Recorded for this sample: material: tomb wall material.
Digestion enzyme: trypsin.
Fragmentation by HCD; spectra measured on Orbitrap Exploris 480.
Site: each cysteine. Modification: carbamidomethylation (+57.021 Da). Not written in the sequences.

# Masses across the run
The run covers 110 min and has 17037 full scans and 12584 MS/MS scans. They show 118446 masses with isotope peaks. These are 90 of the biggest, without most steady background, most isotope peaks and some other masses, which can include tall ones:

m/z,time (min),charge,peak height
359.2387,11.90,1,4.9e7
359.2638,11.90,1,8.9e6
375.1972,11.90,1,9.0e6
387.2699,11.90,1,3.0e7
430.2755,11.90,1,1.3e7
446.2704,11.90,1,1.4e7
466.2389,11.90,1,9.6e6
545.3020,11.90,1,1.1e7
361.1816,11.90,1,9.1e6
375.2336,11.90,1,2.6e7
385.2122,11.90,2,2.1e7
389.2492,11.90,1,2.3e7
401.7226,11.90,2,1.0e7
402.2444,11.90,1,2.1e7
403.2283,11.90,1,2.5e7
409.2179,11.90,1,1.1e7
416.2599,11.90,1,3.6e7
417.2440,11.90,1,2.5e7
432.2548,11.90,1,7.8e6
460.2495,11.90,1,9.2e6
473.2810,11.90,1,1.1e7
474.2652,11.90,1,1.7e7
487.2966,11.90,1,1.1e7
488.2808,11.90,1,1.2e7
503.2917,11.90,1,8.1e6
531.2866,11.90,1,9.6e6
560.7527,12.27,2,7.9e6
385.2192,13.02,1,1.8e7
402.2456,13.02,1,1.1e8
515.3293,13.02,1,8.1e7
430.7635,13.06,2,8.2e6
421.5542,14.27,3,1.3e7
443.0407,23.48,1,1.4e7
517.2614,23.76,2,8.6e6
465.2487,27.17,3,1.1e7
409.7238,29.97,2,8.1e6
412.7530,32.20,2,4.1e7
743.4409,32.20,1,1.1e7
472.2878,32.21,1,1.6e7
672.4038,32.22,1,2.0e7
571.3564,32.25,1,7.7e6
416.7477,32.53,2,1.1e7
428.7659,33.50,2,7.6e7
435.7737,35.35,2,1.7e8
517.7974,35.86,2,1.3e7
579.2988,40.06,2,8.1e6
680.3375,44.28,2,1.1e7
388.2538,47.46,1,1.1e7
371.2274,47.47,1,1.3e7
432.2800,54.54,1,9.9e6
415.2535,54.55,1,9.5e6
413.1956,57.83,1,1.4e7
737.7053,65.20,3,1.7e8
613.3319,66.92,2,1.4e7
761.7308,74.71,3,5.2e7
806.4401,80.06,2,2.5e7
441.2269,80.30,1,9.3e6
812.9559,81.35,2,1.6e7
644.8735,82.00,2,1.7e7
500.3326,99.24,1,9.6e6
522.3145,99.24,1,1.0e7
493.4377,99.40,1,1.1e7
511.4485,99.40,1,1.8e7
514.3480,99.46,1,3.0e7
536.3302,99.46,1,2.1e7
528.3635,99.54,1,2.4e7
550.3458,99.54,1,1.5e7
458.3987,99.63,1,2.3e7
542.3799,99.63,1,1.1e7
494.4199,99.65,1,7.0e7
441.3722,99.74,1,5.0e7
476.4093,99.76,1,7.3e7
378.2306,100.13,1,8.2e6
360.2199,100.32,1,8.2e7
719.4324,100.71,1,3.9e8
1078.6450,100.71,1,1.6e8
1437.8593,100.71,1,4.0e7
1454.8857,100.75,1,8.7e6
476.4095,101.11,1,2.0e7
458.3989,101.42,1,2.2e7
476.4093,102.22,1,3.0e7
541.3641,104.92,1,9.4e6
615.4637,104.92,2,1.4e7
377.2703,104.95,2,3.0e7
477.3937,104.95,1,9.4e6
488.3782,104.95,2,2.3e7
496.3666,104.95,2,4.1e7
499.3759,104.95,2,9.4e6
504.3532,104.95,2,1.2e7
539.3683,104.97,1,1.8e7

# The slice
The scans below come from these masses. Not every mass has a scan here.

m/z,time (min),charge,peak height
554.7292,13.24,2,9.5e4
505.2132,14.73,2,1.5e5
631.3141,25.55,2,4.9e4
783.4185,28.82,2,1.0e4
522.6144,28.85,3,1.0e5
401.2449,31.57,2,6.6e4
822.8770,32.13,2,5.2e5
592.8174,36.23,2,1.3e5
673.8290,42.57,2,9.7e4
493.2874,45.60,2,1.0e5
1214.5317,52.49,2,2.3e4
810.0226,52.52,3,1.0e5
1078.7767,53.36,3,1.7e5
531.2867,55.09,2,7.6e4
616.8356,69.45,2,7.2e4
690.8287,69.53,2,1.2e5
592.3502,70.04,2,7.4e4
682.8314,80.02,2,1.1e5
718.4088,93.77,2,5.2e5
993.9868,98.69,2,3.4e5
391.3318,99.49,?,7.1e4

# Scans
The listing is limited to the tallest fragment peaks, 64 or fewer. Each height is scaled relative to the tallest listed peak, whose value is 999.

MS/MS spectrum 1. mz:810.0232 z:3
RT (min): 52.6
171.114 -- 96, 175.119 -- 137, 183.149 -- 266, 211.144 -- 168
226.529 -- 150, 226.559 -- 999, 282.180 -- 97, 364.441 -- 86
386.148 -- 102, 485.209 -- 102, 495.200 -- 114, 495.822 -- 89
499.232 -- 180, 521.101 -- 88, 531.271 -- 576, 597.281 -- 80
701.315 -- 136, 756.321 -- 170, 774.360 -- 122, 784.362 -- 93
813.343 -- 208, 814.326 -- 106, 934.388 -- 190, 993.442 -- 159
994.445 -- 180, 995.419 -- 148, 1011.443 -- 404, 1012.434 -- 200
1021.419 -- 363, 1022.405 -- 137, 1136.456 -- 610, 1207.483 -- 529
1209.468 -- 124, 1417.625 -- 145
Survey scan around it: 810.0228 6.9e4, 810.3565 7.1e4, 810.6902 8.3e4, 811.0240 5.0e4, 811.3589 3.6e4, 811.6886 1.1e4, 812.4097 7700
Top candidate: LPCQPCGPTPLAN[Deamidated]SCNEPCVR
P(correct): 98%
Competing matches: -
Peak identities: 175.119 y1+, 531.271 y4+, 774.360 y6+, 934.388 y7+, 1021.419 y8+, 1136.456 y9+, 1207.483 y10+, 1417.625 y12+, 211.144 b2+, 499.232 b4+, 756.321 b6+, 813.343 b7+, 1011.443 b9+, 993.442 b9-H2O+, 183.149 a2+, 282.180 int. PLA, 386.148 int. PCQ, 994.445 b9-H2O+ isotope

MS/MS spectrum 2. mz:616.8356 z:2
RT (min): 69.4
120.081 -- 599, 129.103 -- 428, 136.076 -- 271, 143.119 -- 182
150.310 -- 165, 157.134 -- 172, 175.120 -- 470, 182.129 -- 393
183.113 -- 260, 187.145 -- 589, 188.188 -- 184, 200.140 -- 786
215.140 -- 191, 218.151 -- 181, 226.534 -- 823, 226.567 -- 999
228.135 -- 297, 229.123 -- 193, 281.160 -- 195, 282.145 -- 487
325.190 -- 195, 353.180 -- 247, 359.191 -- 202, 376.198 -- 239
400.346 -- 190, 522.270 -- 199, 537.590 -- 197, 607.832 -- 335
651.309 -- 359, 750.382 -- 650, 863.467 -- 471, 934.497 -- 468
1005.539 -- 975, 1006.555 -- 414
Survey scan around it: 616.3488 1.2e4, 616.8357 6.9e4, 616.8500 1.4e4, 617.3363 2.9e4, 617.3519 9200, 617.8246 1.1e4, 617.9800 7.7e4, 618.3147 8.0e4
Top candidate: QVAALVEEFAR
P(correct): 99%
Competing matches: -
Peak identities: 175.120 y1+, 522.270 y4+, 651.309 y5+, 750.382 y6+, 863.467 y7+, 934.497 y8+, 1005.539 y9+, 228.135 b2+, 376.198 y3-NH3+, 281.160 b3-H2O+, 282.145 b3-NH3+, 353.180 b4-NH3+, 200.140 a2+, 607.832 prec-H2O++, 120.081 immonium F

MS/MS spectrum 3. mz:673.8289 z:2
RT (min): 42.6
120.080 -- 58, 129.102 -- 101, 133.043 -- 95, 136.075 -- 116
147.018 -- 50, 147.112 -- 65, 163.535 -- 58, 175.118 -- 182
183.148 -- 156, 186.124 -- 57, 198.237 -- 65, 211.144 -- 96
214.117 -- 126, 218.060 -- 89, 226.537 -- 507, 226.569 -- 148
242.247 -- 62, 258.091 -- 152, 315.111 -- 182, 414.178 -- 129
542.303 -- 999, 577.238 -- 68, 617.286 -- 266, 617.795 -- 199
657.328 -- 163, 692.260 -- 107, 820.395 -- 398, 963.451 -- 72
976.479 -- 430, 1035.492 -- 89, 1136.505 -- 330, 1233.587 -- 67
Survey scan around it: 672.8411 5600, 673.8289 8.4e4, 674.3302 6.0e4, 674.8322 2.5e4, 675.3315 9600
Top candidate: LPCGVYDPAQAR
P(correct): 99%
Competing matches: -
Peak identities: 175.118 y1+, 542.303 y5+, 657.328 y6+, 820.395 y7+, 976.479 y9+, 1136.505 y10+, 617.286 y11++, 211.144 b2+, 183.148 a2+, 218.060 int. CG, 258.091 int. PC, 315.111 int. PCG, 414.178 int. PCGV, 577.238 int. PCGVY, 133.043 immonium C(cam), 136.075 immonium Y

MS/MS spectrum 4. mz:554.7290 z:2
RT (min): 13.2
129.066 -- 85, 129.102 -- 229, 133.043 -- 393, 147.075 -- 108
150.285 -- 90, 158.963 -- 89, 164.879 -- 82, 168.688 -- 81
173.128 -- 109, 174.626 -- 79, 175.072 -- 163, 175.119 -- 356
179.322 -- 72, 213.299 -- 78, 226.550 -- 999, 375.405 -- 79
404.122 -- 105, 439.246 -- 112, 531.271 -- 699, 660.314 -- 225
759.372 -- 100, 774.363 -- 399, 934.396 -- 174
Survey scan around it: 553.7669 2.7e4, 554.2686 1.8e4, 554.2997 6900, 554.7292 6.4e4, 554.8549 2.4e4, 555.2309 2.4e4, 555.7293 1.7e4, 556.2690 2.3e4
Top candidate: SSCNEPCVR
P(correct): 99%
Competing matches: -
Peak identities: 175.119 y1+, 531.271 y4+, 660.314 y5+, 774.363 y6+, 934.396 y7+, 175.072 b2+, 147.075 a2+, 404.122 int. CNE, 133.043 immonium C(cam)

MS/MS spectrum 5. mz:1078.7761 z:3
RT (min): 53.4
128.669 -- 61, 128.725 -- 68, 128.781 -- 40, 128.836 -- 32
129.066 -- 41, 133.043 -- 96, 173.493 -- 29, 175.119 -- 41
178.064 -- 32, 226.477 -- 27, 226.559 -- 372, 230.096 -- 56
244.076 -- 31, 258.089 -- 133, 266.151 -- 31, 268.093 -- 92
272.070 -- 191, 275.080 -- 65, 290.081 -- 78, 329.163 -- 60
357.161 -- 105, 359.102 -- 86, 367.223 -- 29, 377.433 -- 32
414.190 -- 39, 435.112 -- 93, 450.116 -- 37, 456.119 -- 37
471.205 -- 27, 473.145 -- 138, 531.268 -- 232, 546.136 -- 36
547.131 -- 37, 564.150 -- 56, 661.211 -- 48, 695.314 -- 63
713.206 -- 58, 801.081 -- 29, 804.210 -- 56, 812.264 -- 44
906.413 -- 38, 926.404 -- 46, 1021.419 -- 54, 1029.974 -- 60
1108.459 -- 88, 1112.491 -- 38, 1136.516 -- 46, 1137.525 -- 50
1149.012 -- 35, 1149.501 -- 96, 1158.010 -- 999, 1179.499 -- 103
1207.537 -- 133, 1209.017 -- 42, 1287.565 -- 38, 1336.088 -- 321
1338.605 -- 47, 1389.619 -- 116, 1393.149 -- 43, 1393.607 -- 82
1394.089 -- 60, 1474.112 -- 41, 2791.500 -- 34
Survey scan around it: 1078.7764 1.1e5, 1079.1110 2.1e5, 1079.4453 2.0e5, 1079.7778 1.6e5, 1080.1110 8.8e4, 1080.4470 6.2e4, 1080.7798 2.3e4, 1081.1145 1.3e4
Top candidate: [Acetyl]-SCCNPCVPCRPCGPTPLASSCNEPCVR
P(correct): 90%
Competing matches: -
Peak identities: 175.119 y1+, 531.268 y4+, 1021.419 y8+, 1108.459 y9+, 1179.499 y10+, 1389.619 y12+, 695.314 y12++, 1158.010 y20++, 1207.537 y21++, 1287.565 y22++, 1336.088 y23++, 290.081 b2+, 450.116 b3+, 564.150 b4+, 661.211 b5+, 1149.012 y20-H2O++, 1149.501 y20-NH3++, 272.070 b2-H2O+, 546.136 b4-H2O+, 547.131 b4-NH3+, 804.210 b6-NH3+, 230.096 int. PC-CO, 258.089 int. PC, 275.080 int. CN, 357.161 int. PCV, 414.190 int. PCR, 435.112 int. CCN, 471.205 int. NPCV, 133.043 immonium C(cam)

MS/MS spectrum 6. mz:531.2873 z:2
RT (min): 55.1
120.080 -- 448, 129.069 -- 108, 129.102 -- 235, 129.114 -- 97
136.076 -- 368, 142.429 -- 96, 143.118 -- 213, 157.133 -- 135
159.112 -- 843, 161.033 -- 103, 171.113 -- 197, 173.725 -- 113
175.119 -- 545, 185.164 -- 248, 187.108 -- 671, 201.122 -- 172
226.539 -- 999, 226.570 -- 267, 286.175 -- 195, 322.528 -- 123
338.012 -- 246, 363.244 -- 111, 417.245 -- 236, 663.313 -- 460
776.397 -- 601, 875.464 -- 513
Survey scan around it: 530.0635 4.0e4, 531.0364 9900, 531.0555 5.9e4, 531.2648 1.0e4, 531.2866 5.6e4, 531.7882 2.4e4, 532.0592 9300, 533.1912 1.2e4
Top candidate: SVVIMDIER
P(correct): 99%
Competing matches: -
Peak identities: 175.119 y1+, 417.245 y3+, 663.313 y5+, 776.397 y6+, 875.464 y7+, 187.108 b2+, 286.175 b3+, 159.112 a2+, 129.114 immonium R

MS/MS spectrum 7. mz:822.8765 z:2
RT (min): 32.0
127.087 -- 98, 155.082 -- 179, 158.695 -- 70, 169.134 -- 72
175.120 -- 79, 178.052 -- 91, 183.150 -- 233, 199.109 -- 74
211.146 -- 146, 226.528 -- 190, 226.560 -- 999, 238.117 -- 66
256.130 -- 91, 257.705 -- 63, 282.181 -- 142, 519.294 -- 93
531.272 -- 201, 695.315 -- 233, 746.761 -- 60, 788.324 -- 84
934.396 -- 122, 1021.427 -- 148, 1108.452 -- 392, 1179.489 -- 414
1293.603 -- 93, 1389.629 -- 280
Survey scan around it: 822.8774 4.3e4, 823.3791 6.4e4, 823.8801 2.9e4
Against scan 4, the neutral mass is about 536.29 Da heavier. Shared peaks include that scan's y1+, y4+ and y7+.
Top candidate: GPTPLASSCNEPCVR
P(correct): 99%
Competing matches: -
Peak identities: 175.120 y1+, 531.272 y4+, 934.396 y7+, 1021.427 y8+, 1108.452 y9+, 1179.489 y10+, 1389.629 y12+, 695.315 y12++, 155.082 b2+, 256.130 b3+, 238.117 b3-H2O+, 519.294 b6-H2O+, 127.087 a2+, 183.150 int. PL-CO, 199.109 int. PT, 211.146 int. PL, 282.181 int. PLA

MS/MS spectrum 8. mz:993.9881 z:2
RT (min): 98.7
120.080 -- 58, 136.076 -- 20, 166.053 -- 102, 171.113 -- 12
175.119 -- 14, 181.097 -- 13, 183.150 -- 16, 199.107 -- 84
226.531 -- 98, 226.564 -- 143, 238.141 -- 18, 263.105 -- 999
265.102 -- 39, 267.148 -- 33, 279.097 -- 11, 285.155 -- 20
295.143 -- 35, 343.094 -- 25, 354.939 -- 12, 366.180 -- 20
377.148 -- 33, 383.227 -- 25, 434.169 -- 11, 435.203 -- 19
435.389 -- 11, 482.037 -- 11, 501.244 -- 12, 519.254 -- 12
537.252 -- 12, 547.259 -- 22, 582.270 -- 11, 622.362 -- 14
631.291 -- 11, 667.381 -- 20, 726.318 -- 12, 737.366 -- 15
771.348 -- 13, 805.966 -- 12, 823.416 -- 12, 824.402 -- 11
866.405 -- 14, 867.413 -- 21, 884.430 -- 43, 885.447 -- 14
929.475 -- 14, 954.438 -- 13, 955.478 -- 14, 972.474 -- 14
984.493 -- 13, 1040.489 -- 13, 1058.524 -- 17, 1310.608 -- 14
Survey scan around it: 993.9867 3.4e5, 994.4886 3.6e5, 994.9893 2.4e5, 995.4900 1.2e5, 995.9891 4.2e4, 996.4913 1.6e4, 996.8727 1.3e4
Top candidate: FFASFGNLSSPTAILGNPM[Oxidation]
P(correct): 99%
Competing matches: -
Peak identities: 166.053 y1+, 263.105 y2+, 377.148 y3+, 434.169 y4+, 547.259 y5+, 929.475 y9+, 295.143 b2+, 366.180 b3+, 771.348 b7+, 884.430 b8+, 199.107 y2-CH4SO+, 435.203 b4-H2O+, 582.270 b5-H2O+, 954.438 b9-NH3+, 1040.489 b10-H2O+, 1310.608 b13-NH3+, 267.148 a2+, 171.113 int. LG, 285.155 int. GNL, 383.227 int. PTAI, 120.080 immonium F

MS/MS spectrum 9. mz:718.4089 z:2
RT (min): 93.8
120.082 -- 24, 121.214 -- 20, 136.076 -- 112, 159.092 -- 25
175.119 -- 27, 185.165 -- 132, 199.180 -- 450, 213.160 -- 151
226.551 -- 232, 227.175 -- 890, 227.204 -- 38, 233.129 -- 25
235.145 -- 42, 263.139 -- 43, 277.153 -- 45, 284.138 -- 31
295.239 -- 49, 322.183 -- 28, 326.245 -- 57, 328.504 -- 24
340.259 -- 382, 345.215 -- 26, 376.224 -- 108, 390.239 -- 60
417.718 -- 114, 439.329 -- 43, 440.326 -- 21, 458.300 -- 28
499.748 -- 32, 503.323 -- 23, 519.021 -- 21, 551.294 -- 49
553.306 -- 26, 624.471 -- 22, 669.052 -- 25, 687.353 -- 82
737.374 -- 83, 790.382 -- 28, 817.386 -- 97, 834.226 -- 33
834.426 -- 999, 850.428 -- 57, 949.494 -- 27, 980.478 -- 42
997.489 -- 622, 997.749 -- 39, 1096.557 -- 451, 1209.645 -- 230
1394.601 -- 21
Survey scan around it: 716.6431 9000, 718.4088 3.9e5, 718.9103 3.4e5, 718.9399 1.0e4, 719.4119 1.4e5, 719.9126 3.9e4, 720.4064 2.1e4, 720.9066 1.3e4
Top candidate: LLIVYPWTQRF
P(correct): 99%
Competing matches: -
Peak identities: 551.294 y4+, 737.374 y5+, 834.426 y6+, 417.718 y6++, 997.489 y7+, 1096.557 y8+, 1209.645 y9+, 227.175 b2+, 340.259 b3+, 439.329 b4+, 199.180 a2+, 185.165 int. IV-CO, 213.160 int. IV, 235.145 int. VY-CO, 263.139 int. VY, 284.138 int. PW, 326.245 int. LIV, 376.224 int. IVY, 120.082 immonium F, 136.076 immonium Y, 159.092 immonium W

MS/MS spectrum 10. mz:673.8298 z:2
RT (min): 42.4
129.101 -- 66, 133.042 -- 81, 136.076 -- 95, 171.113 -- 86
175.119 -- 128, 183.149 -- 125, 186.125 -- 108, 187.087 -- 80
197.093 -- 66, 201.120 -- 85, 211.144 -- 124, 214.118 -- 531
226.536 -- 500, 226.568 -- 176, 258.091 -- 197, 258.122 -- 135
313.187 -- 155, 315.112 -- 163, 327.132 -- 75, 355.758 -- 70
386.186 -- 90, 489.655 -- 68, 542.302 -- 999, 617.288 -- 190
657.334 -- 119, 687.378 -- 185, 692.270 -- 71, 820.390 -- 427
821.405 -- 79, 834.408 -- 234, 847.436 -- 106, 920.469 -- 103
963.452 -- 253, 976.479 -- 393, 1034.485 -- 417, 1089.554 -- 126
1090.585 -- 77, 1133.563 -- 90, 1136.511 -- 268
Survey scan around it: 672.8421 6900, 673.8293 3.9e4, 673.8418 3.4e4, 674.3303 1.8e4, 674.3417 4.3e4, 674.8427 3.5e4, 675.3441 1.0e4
The same precursor as scan 3 and at about the same time. Shared peaks include scan 3's b2+, y1+, y5+, y6+, y7+, y9+, y10+ and y11++.
Top candidate: LPCGVYDPAQAR
P(correct): 99%
Competing matches: -
Peak identities: 175.119 y1+, 542.302 y5+, 657.334 y6+, 820.390 y7+, 976.479 y9+, 1136.511 y10+, 617.288 y11++, 211.144 b2+, 183.149 a2+, 315.112 int. PCG, 692.270 int. PCGVYD, 133.042 immonium C(cam), 136.076 immonium Y

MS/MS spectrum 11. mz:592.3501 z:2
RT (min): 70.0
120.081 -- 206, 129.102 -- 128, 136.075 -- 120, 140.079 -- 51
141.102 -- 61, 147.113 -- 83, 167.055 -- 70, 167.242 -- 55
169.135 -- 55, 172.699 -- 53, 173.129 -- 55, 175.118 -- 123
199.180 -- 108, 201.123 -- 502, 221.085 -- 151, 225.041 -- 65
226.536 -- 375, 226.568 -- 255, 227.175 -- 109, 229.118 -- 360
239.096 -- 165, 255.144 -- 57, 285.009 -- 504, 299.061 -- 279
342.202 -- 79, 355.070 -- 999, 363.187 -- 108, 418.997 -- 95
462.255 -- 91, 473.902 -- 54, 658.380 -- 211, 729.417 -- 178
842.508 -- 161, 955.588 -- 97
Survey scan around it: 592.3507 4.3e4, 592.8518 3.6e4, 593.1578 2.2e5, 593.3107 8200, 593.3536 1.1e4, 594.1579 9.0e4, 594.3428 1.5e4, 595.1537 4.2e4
Top candidate: DILLAPVVSEK
P(correct): 35%
Competing matches: DILIAPVVSEK [30%]; DIIIAPVVSEK [30%]
Peak identities (first sequence): 147.113 y1+, 363.187 y3+, 462.255 y4+, 658.380 y6+, 729.417 y7+, 842.508 y8+, 955.588 y9+, 229.118 b2+, 342.202 b3+, 129.102 y1-H2O+, 201.123 a2+

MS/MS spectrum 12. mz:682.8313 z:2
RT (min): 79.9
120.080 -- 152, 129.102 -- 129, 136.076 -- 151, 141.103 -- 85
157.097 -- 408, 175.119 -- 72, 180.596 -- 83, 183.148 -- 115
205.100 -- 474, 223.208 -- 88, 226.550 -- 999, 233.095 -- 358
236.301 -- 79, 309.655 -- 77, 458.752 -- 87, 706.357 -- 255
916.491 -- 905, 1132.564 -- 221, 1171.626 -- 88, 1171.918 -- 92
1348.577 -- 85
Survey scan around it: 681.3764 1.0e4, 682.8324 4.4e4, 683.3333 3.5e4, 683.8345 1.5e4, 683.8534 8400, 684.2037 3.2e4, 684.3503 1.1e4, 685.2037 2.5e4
Top candidate: unidentified

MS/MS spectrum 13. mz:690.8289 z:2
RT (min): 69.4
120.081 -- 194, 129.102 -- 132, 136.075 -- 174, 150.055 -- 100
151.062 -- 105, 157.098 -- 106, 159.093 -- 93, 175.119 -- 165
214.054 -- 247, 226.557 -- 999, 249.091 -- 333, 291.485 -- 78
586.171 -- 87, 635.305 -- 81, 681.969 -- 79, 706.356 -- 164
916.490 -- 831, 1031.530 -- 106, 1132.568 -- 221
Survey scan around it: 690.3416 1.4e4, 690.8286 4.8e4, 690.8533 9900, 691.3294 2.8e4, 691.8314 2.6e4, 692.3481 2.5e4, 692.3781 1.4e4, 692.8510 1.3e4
Top candidate: none found

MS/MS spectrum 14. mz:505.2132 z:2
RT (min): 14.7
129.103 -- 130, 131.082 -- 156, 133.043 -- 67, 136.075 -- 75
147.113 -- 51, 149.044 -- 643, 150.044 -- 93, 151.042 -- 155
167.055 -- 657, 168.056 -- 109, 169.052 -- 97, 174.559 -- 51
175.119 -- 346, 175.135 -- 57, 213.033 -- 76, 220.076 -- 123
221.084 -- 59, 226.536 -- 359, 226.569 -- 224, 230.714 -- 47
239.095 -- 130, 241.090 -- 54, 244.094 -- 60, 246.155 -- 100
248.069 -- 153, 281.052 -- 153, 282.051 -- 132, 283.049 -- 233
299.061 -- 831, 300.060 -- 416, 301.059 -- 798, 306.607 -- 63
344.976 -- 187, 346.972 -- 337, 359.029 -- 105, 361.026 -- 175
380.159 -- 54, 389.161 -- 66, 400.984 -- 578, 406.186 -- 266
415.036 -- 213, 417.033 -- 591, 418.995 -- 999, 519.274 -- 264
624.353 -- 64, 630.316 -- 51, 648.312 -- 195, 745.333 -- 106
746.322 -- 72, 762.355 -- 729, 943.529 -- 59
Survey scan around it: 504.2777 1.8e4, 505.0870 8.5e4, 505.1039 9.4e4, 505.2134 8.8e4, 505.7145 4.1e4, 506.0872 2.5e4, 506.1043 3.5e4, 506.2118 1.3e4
Top candidate: SCNELCAR
P(correct): 99%
Competing matches: -
Peak identities: 175.119 y1+, 246.155 y2+, 406.186 y3+, 519.274 y4+, 648.312 y5+, 762.355 y6+, 248.069 b2+, 389.161 y3-NH3+, 745.333 y6-NH3+, 220.076 a2+, 133.043 immonium C(cam)

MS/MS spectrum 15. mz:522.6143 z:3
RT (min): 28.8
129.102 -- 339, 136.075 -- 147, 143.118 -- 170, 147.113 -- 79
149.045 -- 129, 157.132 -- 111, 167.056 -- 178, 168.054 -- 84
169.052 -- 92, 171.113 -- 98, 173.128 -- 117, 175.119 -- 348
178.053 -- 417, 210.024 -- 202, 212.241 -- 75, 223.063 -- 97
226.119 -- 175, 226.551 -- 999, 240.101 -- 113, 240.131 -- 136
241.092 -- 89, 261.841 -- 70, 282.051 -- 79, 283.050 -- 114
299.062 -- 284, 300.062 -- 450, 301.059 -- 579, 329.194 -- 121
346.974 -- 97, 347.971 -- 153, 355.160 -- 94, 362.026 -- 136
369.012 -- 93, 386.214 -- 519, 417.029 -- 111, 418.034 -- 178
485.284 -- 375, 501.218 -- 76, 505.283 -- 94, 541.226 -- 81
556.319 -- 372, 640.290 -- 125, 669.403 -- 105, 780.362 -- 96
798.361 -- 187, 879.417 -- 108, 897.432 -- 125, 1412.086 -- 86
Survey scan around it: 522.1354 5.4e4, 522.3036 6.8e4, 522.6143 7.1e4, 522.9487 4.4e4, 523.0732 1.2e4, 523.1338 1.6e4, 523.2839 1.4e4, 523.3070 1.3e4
Top candidate: EKPQEGEVLAVGPGR
P(correct): 99%
Competing matches: -
Peak identities: 175.119 y1+, 329.194 y3+, 386.214 y4+, 485.284 y5+, 556.319 y6+, 669.403 y7+, 798.361 b7+, 897.432 b8+, 240.131 b2-H2O+, 879.417 b8-H2O+, 355.160 int. PQE, 541.226 int. PQEGE, 640.290 int. PQEGEV

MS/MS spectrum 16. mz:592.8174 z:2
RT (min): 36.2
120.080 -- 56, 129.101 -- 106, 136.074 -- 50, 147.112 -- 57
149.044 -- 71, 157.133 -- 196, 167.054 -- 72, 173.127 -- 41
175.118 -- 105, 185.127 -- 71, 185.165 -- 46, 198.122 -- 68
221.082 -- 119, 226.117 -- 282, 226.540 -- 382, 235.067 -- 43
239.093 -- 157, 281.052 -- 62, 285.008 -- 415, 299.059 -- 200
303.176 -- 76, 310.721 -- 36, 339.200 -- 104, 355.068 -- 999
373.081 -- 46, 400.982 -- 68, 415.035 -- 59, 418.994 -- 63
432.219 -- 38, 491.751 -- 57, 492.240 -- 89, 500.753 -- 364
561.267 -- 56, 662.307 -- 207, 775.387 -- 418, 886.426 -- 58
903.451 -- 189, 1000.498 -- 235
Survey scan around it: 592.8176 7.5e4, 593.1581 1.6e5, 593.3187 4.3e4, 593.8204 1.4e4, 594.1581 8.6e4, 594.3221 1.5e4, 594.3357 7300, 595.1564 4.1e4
Top candidate: no confident match

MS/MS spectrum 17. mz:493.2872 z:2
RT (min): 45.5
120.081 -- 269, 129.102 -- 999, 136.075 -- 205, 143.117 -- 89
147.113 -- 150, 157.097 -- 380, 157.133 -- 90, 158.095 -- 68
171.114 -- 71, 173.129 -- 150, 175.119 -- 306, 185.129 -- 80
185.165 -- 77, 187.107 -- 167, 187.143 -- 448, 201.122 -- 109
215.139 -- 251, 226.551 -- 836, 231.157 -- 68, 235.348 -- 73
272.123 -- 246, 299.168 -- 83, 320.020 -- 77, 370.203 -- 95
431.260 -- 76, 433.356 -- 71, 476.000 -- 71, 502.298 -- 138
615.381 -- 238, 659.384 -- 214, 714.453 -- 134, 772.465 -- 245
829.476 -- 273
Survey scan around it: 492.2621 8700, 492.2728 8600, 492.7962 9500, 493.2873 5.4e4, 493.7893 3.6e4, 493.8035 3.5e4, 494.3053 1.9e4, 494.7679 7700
Top candidate: GVDVLANAVK
P(correct): 99%
Competing matches: -
Peak identities: 147.113 y1+, 431.260 y4+, 502.298 y5+, 615.381 y6+, 714.453 y7+, 829.476 y8+, 157.097 b2+, 272.123 b3+, 129.102 a2+

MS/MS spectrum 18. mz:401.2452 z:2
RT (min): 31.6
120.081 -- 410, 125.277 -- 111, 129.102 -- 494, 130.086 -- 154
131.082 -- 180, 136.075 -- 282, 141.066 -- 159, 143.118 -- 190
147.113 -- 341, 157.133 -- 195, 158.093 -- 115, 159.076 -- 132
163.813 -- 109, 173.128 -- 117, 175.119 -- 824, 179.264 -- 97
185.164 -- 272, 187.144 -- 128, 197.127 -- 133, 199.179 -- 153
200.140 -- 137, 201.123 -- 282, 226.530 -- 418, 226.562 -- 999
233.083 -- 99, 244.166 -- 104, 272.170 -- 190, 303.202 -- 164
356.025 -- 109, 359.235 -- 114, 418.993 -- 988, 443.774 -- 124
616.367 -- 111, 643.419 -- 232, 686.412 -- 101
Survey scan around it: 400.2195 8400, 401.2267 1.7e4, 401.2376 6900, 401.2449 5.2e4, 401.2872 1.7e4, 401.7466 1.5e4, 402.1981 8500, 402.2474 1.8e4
Top candidate: not identified

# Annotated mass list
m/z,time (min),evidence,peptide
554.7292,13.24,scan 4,SSCNEPCVR
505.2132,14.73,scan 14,SCNELCAR
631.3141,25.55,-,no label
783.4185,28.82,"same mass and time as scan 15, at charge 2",EKPQEGEVLAVGPGR
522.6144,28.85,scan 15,EKPQEGEVLAVGPGR
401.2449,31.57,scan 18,no label
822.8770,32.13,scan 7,GPTPLASSCNEPCVR
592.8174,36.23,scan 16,no label
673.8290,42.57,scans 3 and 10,LPCGVYDPAQAR
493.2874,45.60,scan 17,GVDVLANAVK
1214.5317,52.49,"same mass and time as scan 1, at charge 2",LPCQPCGPTPLAN[Deamidated]SCNEPCVR
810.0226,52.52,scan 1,LPCQPCGPTPLAN[Deamidated]SCNEPCVR
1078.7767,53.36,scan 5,[Acetyl]-SCCNPCVPCRPCGPTPLASSCNEPCVR
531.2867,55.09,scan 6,SVVIMDIER
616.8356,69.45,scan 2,QVAALVEEFAR
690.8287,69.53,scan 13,no label
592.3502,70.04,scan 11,DILLAPVVSEK (I or L uncertain)
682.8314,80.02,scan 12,no label
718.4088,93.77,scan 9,LLIVYPWTQRF
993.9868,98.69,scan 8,FFASFGNLSSPTAILGNPM[Oxidation]
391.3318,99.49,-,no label